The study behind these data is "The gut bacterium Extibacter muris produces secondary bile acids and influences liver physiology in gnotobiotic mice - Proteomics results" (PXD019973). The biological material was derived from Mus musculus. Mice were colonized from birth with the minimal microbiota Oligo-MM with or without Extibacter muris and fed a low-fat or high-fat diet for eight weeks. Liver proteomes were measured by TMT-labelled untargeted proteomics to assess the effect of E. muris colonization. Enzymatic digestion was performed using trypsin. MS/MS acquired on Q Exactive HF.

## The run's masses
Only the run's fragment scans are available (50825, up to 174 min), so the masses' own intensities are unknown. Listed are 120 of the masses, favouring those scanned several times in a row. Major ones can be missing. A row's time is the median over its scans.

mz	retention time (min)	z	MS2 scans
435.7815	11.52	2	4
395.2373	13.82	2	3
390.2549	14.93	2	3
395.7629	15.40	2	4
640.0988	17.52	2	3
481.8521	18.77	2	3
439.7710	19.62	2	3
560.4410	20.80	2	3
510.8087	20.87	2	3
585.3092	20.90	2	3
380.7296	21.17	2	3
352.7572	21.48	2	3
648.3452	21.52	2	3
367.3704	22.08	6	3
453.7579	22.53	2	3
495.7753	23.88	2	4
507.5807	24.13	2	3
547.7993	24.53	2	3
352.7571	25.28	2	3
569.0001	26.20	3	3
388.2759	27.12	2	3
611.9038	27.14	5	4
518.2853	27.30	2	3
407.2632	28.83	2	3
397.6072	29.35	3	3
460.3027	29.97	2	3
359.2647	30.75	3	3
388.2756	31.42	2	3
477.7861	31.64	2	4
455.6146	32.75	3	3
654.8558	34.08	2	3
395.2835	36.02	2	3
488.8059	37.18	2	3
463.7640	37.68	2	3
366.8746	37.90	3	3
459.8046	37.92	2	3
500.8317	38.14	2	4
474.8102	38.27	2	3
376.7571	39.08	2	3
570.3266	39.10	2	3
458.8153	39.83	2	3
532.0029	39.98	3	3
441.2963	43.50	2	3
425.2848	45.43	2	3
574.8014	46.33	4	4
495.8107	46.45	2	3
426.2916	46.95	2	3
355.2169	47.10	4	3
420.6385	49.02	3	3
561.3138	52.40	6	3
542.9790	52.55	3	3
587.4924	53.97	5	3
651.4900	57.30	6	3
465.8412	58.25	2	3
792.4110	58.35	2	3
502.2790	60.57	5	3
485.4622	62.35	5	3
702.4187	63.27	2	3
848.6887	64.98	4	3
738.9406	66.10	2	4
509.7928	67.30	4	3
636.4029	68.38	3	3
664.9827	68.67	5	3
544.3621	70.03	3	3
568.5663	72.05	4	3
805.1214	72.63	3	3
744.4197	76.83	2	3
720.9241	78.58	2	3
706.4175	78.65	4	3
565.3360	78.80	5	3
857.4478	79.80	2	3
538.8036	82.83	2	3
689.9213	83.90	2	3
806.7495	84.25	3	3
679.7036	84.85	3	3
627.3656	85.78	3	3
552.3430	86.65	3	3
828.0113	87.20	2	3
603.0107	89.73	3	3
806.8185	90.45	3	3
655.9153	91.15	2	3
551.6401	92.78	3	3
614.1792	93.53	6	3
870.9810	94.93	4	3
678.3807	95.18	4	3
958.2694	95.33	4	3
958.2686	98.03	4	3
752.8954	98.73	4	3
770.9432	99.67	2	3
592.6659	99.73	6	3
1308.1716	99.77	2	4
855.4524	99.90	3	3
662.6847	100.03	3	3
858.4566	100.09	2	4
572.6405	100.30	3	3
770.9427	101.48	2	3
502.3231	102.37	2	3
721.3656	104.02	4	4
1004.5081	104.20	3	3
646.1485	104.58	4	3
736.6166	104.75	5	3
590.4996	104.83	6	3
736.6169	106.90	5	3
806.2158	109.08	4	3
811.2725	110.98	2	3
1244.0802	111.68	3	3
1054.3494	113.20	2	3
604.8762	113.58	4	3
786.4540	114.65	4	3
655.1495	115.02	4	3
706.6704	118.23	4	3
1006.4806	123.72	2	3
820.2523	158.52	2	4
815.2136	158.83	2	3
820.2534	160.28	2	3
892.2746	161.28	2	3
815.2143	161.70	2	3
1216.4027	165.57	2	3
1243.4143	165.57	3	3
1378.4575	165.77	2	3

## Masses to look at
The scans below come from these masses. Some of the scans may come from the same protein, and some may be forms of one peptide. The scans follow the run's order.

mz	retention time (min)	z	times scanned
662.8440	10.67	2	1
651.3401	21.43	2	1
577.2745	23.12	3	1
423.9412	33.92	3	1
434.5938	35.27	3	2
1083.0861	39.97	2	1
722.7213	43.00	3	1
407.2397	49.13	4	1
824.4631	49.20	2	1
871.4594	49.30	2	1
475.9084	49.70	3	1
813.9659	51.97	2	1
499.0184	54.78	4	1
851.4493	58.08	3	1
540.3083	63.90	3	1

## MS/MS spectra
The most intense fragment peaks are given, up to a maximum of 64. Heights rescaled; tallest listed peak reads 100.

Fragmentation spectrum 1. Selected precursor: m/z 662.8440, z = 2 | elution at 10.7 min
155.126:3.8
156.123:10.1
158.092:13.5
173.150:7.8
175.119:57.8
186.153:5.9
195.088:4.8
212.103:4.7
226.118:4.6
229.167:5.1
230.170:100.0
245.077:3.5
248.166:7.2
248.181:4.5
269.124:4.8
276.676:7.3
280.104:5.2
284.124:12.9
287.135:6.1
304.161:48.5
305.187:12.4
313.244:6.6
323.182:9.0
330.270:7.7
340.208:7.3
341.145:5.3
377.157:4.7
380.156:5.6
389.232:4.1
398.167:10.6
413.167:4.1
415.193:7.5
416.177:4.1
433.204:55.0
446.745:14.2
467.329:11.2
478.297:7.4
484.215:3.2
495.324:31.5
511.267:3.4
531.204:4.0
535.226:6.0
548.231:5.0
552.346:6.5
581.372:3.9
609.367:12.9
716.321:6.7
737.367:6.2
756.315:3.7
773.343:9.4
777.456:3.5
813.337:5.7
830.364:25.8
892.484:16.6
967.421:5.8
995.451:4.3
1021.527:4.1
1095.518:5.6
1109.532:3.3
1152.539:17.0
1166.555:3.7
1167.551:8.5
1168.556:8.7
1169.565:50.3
Assignment: [+229.1629]-KHGGPADEER
Match probability: 95%
From: Superoxide dismutase [Cu-Zn] (Sod1, P08228)
Matched peaks: 230.170 = intact tag, 175.119 = y1, 433.204 = y3, 304.161 = y2, 495.324 = b2, 830.364 = y8, 892.484 = b7, 446.745 = b7++, 158.092 = y1-NH3, 609.367 = b4, 284.124 = internal-PAD, 467.329 = a2, 773.343 = y7, 330.270 = a1, 415.193 = y3-H2O, 478.297 = b2-NH3, 716.321 = y6, 552.346 = b3, 287.135 = y2-NH3, 967.421 = y9, 813.337 = y8-NH3, 341.145 = internal-GPAD, 548.231 = y4, 195.088 = internal-HG, 212.103 = internal-GGP, 226.118 = internal-GPA, 389.232 = b6++, 413.167 = internal-PADE, 416.177 = y3-NH3, 1021.527 = b8, 531.204 = y4-NH3, 581.372 = a4, 756.315 = y7-NH3, 245.077 = internal-DE, 777.456 = b6, 511.267 = b8++, 484.215 = y9++

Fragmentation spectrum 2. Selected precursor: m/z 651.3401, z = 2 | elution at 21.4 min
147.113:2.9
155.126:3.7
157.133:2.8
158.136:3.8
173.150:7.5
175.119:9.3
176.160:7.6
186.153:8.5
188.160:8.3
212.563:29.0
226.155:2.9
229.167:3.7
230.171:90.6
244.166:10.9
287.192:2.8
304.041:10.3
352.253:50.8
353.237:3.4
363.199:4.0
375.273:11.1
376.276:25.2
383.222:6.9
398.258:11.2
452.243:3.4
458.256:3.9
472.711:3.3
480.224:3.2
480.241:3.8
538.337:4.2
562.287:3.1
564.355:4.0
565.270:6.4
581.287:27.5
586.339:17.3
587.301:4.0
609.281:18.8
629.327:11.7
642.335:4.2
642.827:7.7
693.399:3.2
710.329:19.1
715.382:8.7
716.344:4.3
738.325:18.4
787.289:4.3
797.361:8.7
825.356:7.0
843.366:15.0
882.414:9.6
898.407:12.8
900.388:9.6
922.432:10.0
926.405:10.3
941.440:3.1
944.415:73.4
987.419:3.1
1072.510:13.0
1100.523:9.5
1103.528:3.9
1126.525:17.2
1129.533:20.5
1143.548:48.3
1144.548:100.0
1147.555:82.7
Assignment: [+229.1629]-GGNEESTK[+229.1629] with a sodium ion in place of a proton (+21.982 Da); the site is not settled
Match probability: 40%
From: Superoxide dismutase [Cu-Zn] (Sod1, P08228), if the peptide is right
Matched peaks: 230.171 = intact tag, 581.287 = a4, 376.276 = y1, 710.329 = a5, 609.281 = b4, 738.325 = b5, 898.407 = a7, 926.405 = b7, 797.361 = a6, 642.827 = p-NH3++, 825.356 = b6, 642.335 = p-H2O++, 564.355 = y3, 458.256 = b3, 693.399 = y4, 941.440 = y6-NH3, 287.192 = b1

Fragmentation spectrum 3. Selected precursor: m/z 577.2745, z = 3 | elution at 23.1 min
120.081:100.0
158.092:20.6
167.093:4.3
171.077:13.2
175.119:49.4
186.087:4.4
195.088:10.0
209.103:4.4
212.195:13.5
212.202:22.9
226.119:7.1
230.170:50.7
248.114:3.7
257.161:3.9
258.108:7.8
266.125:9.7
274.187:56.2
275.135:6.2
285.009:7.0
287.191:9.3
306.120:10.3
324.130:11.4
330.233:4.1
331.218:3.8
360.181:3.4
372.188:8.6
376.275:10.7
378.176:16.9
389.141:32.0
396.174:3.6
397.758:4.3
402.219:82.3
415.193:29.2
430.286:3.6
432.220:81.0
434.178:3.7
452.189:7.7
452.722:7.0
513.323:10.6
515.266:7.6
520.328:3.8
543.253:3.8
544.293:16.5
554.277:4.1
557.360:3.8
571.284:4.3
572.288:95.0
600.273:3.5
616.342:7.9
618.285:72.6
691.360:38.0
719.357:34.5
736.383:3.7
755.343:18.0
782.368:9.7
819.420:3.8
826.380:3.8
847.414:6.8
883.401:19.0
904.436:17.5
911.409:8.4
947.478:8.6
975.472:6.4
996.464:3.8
Assignment: [+229.1629]-GDP[+15.9949]GFQGAHGEP[+15.9949]GSR
Match probability: 75%
From: Collagen alpha-2(IV) chain (Col4a2, P08122), if the peptide is right
Matched peaks: 120.081 = Imm-F, 572.288 = b4, 402.219 = b2, 432.220 = y4, 618.285 = y6, 230.170 = intact tag, 175.119 = y1, 691.360 = a5, 719.357 = b5, 415.193 = y4-NH3, 158.092 = y1-NH3, 883.401 = y9, 755.343 = y7, 904.436 = b7, 378.176 = y7++, 544.293 = a4, 171.077 = internal-P[+15.9949]G, 324.130 = internal-HGE, 306.120 = internal-HGE-H2O, 195.088 = internal-HG, 266.125 = internal-GAH, 287.191 = b1, 947.478 = a8, 258.108 = internal-P[+15.9949]GS, 515.266 = b3, 847.414 = b6, 975.472 = b8, 186.087 = internal-QG, 209.103 = internal-AH, 167.093 = internal-HG-CO, 554.277 = b4-H2O, 826.380 = y8, 819.420 = a6, 543.253 = y5-H2O, 600.273 = y6-H2O

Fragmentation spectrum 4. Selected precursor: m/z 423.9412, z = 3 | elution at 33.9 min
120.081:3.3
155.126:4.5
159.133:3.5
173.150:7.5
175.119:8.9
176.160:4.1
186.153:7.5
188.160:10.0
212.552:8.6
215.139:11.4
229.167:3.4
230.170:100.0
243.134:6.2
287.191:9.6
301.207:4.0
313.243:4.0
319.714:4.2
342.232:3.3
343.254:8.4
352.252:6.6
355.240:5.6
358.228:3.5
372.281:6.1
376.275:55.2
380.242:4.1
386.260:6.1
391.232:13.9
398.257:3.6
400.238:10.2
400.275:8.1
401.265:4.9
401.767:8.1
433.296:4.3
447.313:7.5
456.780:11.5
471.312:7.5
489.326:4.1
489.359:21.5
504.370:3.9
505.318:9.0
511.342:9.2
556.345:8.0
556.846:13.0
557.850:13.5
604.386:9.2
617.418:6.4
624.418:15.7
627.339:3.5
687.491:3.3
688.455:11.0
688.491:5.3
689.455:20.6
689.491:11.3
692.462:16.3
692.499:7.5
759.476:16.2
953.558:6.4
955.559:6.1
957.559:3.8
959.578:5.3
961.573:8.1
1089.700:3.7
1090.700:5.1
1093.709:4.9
Assignment: not identified

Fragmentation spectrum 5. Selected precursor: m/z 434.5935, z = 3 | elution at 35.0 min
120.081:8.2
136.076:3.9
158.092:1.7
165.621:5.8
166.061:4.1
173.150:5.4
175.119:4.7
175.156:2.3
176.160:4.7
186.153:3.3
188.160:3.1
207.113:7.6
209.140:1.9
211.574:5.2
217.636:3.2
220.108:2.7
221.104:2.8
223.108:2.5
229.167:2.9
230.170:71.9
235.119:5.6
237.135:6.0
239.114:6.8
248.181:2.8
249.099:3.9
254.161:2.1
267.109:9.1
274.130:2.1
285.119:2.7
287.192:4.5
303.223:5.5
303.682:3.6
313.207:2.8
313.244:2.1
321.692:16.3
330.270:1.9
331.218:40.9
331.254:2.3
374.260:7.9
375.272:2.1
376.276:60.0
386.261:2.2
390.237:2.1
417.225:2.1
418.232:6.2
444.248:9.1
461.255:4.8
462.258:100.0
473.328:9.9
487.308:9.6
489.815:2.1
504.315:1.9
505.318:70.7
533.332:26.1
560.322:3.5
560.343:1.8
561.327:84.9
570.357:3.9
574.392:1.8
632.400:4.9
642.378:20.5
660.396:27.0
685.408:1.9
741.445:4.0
Assignment: [+229.1629]-TMVVHEK[+229.1629]
Match probability: 99%
From: Superoxide dismutase [Cu-Zn] (Sod1, P08228)
Matched peaks: 462.258 = b2, 561.327 = b3, 230.170 = intact tag, 505.318 = y2, 376.276 = y1, 331.218 = b1, 660.396 = b4, 533.332 = a3, 642.378 = y3, 321.692 = y3++, 487.308 = y2-H2O, 444.248 = b2-H2O, 267.109 = internal-HE, 239.114 = internal-HE-CO, 237.135 = internal-VH, 303.223 = a1, 632.400 = a4, 741.445 = y4, 249.099 = internal-HE-H2O, 209.140 = internal-VH-CO

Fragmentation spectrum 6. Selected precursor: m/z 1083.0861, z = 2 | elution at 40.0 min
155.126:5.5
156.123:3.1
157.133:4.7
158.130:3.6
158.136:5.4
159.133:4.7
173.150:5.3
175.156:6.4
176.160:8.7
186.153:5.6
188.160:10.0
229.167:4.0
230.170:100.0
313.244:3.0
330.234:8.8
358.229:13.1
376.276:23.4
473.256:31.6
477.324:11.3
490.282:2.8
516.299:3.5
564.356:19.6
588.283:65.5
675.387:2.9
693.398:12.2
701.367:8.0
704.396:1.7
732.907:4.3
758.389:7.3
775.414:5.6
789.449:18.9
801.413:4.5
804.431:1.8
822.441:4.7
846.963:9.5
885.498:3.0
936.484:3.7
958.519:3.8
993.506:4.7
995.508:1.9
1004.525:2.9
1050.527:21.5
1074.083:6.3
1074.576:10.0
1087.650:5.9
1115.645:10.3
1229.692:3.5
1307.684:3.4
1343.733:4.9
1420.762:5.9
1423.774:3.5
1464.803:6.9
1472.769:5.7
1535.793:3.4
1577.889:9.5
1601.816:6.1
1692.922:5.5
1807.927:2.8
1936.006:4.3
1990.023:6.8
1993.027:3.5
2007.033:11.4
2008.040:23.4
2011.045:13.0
Assignment: [+229.1629]-QDDLGK[+229.1629]GGNEESTK[+229.1629]
Match probability: 99%
From: Superoxide dismutase [Cu-Zn] (Sod1, P08228)
Matched peaks: 230.170 = intact tag, 588.283 = b3, 473.256 = b2, 376.276 = y1, 1050.527 = y8, 564.356 = y3, 789.449 = y11++, 358.229 = b1, 693.398 = y4, 477.324 = y2, 1115.645 = b6, 1074.576 = p-NH3++, 1577.889 = y11, 846.963 = y12++, 330.234 = a1, 701.367 = b4, 758.389 = b5, 1464.803 = y10, 1074.083 = p-H2O++, 1601.816 = b11, 1087.650 = a6, 1472.769 = b10, 1692.922 = y12, 1343.733 = b9, 993.506 = y7, 822.441 = y5, 801.413 = b11++, 732.907 = y10++, 936.484 = y6, 1229.692 = b8, 675.387 = y4-H2O, 804.431 = y5-H2O, 704.396 = y9++

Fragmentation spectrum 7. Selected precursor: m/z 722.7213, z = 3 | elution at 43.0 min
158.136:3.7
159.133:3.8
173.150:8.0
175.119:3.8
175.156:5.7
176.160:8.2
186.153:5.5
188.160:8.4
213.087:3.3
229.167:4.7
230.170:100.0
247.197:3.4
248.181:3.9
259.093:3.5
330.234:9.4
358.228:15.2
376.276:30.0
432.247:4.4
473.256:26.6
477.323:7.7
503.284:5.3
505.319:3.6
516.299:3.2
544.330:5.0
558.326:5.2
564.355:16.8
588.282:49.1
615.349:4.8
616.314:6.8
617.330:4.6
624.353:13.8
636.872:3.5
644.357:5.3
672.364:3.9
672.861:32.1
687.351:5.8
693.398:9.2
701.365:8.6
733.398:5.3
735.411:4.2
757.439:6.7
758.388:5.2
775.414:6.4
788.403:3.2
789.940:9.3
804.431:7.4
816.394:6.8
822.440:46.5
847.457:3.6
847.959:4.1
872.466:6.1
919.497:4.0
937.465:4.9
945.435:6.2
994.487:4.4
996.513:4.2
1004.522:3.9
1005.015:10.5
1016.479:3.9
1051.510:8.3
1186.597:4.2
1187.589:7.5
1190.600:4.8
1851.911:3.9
Against scan 6, this peptide measures about 0.98 Da heavier. Shared peaks include that scan's b3, b4, b5, y1, y2, y3, y4 and y5. Shifted by that mass, divided by the ion's charge: that scan's y6 to 937.465, y7 to 994.487, y8 to 1051.510, y10++ to 733.398, y11++ to 789.940.
Assignment: [+229.1629]-QDDLGK[+229.1629]GGN[+0.9840]EESTK[+229.1629]
Match probability: 99%
From: Superoxide dismutase [Cu-Zn] (Sod1, P08228)
Matched peaks: 230.170 = intact tag, 588.282 = b3, 822.440 = y5, 672.861 = b9++, 376.276 = y1, 473.256 = b2, 564.355 = y3, 358.228 = b1, 330.234 = a1, 789.940 = y11++, 693.398 = y4, 701.365 = b4, 1051.510 = y8, 477.323 = y2, 804.431 = y5-H2O, 733.398 = y10++, 558.326 = b6++, 758.388 = b5, 937.465 = y6, 615.349 = b8++, 994.487 = y7, 847.959 = y12++ isotope, 847.457 = y12++, 259.093 = internal-EE

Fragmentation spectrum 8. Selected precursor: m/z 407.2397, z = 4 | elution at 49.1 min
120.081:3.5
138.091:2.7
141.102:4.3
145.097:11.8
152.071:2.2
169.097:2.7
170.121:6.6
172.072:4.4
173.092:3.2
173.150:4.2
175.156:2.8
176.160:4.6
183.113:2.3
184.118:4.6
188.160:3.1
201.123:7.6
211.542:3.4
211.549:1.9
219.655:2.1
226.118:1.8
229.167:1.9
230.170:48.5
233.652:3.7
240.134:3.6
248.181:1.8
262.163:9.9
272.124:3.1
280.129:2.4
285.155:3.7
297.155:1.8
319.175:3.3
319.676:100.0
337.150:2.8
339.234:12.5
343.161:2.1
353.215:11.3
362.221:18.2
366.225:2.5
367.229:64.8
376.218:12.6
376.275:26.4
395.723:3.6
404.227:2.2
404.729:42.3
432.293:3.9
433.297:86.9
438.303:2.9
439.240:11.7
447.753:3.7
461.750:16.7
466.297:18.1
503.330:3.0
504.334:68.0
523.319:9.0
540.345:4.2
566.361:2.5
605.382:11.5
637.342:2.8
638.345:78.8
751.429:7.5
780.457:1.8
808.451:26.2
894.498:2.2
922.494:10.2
Assignment: [+229.1629]-HVGDLGNVTAGK[+229.1629]
Match probability: 99%
From: Superoxide dismutase [Cu-Zn] (Sod1, P08228)
Matched peaks: 319.676 = b4++, 433.297 = y2, 638.345 = b4, 504.334 = y3, 367.229 = b1, 230.170 = intact tag, 404.729 = b6++, 376.275 = y1, 808.451 = b6, 466.297 = b2, 461.750 = b7++, 376.218 = b5++, 339.234 = a1, 145.097 = internal-TA-CO, 605.382 = y4, 922.494 = b7, 262.163 = b3++, 523.319 = b3, 201.123 = internal-VT, 751.429 = b5, 184.118 = b1++, 172.072 = internal-GN, 233.652 = b2++, 285.155 = internal-LGN, 395.723 = b6-H2O++, 173.092 = internal-TA, 272.124 = internal-VGD, 438.303 = a2, 183.113 = internal-VT-H2O, 894.498 = a7, 343.161 = internal-GDLG, 780.457 = a6

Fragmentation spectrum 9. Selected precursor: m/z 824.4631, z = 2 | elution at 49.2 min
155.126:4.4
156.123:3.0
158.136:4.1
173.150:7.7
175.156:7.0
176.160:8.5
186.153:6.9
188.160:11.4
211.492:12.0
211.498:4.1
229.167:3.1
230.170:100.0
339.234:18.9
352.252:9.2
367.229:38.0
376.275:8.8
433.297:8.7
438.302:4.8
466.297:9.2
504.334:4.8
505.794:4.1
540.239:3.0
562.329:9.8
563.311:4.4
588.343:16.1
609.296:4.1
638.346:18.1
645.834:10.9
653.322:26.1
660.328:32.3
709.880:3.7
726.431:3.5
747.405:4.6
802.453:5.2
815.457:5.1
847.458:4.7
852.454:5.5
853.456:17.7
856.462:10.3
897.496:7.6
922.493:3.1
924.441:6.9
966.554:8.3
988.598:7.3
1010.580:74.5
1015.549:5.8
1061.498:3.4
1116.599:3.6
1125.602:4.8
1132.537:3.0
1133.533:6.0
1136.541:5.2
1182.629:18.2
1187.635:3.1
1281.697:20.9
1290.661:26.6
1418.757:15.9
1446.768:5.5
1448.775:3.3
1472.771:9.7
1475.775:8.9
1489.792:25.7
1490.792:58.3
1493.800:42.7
Assignment: no reliable match

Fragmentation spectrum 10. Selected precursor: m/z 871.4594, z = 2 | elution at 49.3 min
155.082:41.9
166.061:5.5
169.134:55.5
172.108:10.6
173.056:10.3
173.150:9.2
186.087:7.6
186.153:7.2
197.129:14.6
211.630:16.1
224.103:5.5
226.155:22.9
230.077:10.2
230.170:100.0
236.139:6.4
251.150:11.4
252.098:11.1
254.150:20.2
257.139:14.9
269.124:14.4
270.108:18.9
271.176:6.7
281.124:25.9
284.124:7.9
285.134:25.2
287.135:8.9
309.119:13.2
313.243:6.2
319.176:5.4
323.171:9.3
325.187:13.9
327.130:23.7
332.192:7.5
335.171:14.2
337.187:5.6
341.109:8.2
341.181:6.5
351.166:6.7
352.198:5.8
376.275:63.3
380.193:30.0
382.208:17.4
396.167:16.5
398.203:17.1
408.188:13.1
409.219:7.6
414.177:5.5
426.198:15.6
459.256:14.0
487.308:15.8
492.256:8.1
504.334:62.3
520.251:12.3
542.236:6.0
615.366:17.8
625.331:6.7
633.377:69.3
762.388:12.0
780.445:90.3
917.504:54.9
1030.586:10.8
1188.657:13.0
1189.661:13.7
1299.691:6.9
Assignment: GDGPVQGTIHFEQK[+229.1629]
Match probability: 99%
From: Superoxide dismutase [Cu-Zn] (Sod1, P08228)
Matched peaks: 230.170 = intact tag, 780.445 = y4, 633.377 = y3, 376.275 = y1, 504.334 = y2, 169.134 = internal-PV-CO, 917.504 = y5, 155.082 = internal-GP, 285.134 = internal-HF, 327.130 = b4, 254.150 = internal-GPV, 270.108 = internal-DGP, 615.366 = y3-H2O, 382.208 = internal-GPVQ, 398.203 = a5, 396.167 = internal-HFE-H2O, 487.308 = y2-NH3, 426.198 = b5, 257.139 = internal-HF-CO, 197.129 = internal-PV, 269.124 = internal-QGT-H2O, 325.187 = internal-PVQ, 1189.661 = y8 isotope, 309.119 = b4-H2O, 408.188 = b5-H2O, 1188.657 = y8, 251.150 = internal-IH, 1030.586 = y6, 173.056 = b2, 230.077 = b3, 287.135 = internal-QGT, 409.219 = internal-GTIH, 186.087 = internal-QG, 1299.691 = y9-NH3, 542.236 = internal-HFEQ, 352.198 = internal-TIH, 414.177 = internal-HFE

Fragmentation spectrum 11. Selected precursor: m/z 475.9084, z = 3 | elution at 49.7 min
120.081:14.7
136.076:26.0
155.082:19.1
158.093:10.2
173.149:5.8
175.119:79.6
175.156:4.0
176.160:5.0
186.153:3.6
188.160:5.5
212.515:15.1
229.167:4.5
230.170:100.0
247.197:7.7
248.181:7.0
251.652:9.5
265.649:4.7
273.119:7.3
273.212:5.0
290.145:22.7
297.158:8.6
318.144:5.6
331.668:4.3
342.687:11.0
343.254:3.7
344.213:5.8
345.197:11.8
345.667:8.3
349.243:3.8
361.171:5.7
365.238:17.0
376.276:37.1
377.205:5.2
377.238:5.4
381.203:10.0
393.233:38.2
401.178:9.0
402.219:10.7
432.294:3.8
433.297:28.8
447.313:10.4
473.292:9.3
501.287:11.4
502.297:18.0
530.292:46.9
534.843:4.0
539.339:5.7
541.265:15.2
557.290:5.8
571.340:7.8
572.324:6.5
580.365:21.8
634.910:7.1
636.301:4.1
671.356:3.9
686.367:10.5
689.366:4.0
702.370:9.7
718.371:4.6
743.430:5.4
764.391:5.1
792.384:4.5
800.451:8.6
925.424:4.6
Assignment: [+229.1629]-DGVANVSIEDR plus a sodium ion in place of a proton (+21.982 Da), site not determined
Match probability: 90%
From: Superoxide dismutase [Cu-Zn] (Sod1, P08228)
Matched peaks: 230.170 = intact tag, 175.119 = y1, 290.145 = y2, 541.265 = y10++, 345.197 = b1, 501.287 = b3, 402.219 = b2, 686.367 = b5, 158.093 = y1-NH3, 473.292 = a3, 273.119 = y2-NH3, 572.324 = b4

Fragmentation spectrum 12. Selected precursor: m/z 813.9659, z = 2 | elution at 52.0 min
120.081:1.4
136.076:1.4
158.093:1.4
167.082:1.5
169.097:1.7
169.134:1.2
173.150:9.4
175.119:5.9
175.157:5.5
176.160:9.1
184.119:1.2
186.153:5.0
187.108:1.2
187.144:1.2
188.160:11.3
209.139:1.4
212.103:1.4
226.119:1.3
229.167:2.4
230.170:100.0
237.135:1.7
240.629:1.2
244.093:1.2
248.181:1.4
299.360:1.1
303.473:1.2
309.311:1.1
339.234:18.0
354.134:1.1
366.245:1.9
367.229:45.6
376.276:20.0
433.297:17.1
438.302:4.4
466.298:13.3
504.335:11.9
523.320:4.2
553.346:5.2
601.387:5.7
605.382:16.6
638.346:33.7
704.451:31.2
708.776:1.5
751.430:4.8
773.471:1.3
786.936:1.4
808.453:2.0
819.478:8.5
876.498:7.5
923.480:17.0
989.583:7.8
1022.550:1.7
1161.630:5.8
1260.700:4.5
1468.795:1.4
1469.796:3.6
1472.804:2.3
Relative to scan 8, the neutral mass is about 0.99 Da heavier. The peaks in common include that scan's b3, b4, b5, b6, y1, y2, y3 and y4. Moved by the same mass: scan 8's b7 to 923.480.
Assignment: [+229.1629]-HVGDLGN[+0.9840]VTAGK[+229.1629]
Match probability: 99%
From: Superoxide dismutase [Cu-Zn] (Sod1, P08228)
Matched peaks: 230.170 = intact tag, 367.229 = b1, 638.346 = b4, 704.451 = y5, 376.276 = y1, 339.234 = a1, 433.297 = y2, 923.480 = b7, 605.382 = y4, 466.298 = b2, 504.335 = y3, 819.478 = y6, 989.583 = y8, 876.498 = y7, 1161.630 = y10, 751.430 = b5, 1260.700 = y11, 438.302 = a2, 523.320 = b3, 808.453 = b6, 1022.550 = b8

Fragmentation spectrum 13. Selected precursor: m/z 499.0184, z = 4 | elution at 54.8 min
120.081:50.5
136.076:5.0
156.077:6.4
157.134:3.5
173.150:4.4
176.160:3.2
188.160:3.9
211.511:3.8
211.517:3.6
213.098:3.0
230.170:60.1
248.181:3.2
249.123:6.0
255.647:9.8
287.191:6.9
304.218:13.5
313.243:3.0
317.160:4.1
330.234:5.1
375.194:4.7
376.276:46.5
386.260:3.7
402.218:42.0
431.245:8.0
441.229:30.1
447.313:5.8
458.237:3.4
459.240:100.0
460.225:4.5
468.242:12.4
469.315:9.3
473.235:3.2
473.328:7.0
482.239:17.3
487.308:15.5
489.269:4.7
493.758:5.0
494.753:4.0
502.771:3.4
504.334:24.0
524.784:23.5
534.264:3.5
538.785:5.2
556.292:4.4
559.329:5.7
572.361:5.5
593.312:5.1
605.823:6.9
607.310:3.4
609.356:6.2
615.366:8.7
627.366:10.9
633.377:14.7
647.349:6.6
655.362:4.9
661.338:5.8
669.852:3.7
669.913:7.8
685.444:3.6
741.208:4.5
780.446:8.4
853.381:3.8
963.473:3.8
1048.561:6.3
Assignment: unidentified

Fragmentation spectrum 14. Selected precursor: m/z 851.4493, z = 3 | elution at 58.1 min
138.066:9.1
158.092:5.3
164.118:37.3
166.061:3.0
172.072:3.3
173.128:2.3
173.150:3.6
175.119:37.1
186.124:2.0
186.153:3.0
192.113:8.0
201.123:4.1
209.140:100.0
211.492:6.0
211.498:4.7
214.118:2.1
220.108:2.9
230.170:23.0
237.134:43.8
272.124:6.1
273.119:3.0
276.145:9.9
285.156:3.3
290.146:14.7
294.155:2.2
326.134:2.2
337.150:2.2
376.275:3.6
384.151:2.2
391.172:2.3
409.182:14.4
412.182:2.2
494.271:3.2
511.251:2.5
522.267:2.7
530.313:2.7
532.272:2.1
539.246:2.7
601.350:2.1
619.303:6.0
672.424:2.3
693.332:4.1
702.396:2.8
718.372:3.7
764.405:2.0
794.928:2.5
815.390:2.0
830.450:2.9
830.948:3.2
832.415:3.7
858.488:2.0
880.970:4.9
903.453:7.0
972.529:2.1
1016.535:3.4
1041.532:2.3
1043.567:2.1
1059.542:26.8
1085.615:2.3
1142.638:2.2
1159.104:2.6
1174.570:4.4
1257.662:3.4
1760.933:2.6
Assignment: HVGDLGNVTAGK[+229.1629]DGVANVSIEDR
Match probability: 99%
From: Superoxide dismutase [Cu-Zn] (Sod1, P08228)
Matched peaks: 209.140 = a2, 237.134 = b2, 175.119 = y1, 1059.542 = y10, 230.170 = intact tag, 290.146 = y2, 409.182 = b4, 276.145 = b3-H2O, 903.453 = y8, 272.124 = internal-VGD, 619.303 = y5, 158.092 = y1-NH3, 880.970 = y15++, 1174.570 = y11, 201.123 = internal-VT, 693.332 = b7, 832.415 = y7, 718.372 = y6, 285.156 = internal-LGN, 172.072 = internal-GN, 830.948 = y14++ isotope, 494.271 = a5, 273.119 = y2-NH3, 830.450 = y14++, 522.267 = b5, 530.313 = internal-GK[+229.1629]D, 1760.933 = y15, 794.928 = y13++, 511.251 = b11++, 173.128 = internal-VT-CO, 1041.532 = y10-H2O, 391.172 = b4-H2O, 294.155 = b3, 532.272 = y4, 601.350 = internal-AGK[+229.1629]D, 214.118 = internal-NV, 815.390 = y7-NH3, 186.124 = internal-NV-CO

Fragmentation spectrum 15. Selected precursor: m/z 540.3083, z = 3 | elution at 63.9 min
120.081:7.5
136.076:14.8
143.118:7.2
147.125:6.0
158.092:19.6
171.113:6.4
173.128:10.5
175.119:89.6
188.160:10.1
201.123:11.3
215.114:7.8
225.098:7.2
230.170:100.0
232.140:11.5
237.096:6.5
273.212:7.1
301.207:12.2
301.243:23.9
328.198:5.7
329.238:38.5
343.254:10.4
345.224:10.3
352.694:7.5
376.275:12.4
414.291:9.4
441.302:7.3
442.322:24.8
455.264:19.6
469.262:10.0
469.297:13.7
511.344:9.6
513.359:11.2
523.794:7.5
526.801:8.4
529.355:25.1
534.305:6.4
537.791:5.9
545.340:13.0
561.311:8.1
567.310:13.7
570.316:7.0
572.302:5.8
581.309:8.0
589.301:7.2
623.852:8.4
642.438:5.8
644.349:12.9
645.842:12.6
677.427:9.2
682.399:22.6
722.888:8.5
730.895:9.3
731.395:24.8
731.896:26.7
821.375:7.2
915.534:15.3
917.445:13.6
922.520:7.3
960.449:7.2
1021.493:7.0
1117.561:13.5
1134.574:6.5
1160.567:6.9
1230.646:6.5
Assignment: [+229.1629]-VISLSGEHSIIGR with a sodium ion in place of a proton (+21.982 Da) (unlocalised)
Match probability: 90%
From: Superoxide dismutase [Cu-Zn] (Sod1, P08228)
Matched peaks: 230.170 = intact tag, 175.119 = y1, 329.238 = b1, 529.355 = b3, 442.322 = b2, 301.243 = a1, 682.399 = y6, 158.092 = y1-NH3, 545.340 = y5, 645.842 = y12++, 232.140 = y2, 201.123 = internal-IS, 173.128 = internal-IS-CO, 345.224 = y3, 511.344 = b3-H2O, 581.309 = b9++, 215.114 = y2-NH3, 225.098 = internal-HS, 143.118 = internal-IG-CO, 960.449 = y9-NH3, 589.301 = y11++, 1160.567 = y11-NH3, 534.305 = p-H2O+++, 171.113 = internal-IG, 537.791 = b8++, 642.438 = b4, 572.302 = b9-H2O++, 328.198 = y3-NH3

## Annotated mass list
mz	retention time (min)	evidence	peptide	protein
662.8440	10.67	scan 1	[+229.1629]-KHGGPADEER	Sod1
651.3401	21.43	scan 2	[+229.1629]-GGNEESTK[+229.1629] with a sodium ion in place of a proton (+21.982 Da); the site is not settled (only a guess)	Sod1, if the peptide is right
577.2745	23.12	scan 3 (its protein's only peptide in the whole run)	[+229.1629]-GDP[+15.9949]GFQGAHGEP[+15.9949]GSR (uncertain)	Col4a2, if the peptide is right (rests on one peptide)
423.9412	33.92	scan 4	not assigned	-
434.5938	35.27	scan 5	[+229.1629]-TMVVHEK[+229.1629]	Sod1
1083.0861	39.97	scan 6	[+229.1629]-QDDLGK[+229.1629]GGNEESTK[+229.1629]	Sod1
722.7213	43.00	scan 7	[+229.1629]-QDDLGK[+229.1629]GGN[+0.9840]EESTK[+229.1629]	Sod1
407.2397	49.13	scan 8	[+229.1629]-HVGDLGNVTAGK[+229.1629]	Sod1
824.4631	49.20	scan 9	not assigned	-
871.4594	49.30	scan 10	GDGPVQGTIHFEQK[+229.1629]	Sod1
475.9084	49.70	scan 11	[+229.1629]-DGVANVSIEDR with a sodium ion in place of a proton (+21.982 Da) (unlocalised)	Sod1
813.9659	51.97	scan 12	[+229.1629]-HVGDLGN[+0.9840]VTAGK[+229.1629]	Sod1
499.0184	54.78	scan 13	not assigned	-
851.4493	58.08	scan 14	HVGDLGNVTAGK[+229.1629]DGVANVSIEDR	Sod1
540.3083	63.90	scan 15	[+229.1629]-VISLSGEHSIIGR with a sodium ion in place of a proton (+21.982 Da) (unlocalised)	Sod1

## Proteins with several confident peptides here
- Scans 1, 5, 6, 7, 8, 10, 11, 12, 14 and 15: 8 peptides of Superoxide dismutase [Cu-Zn] (Sod1, P08228). These scans cover residues 11-24 and 71-137 of its 154 residues. Scan 2 may belong here too.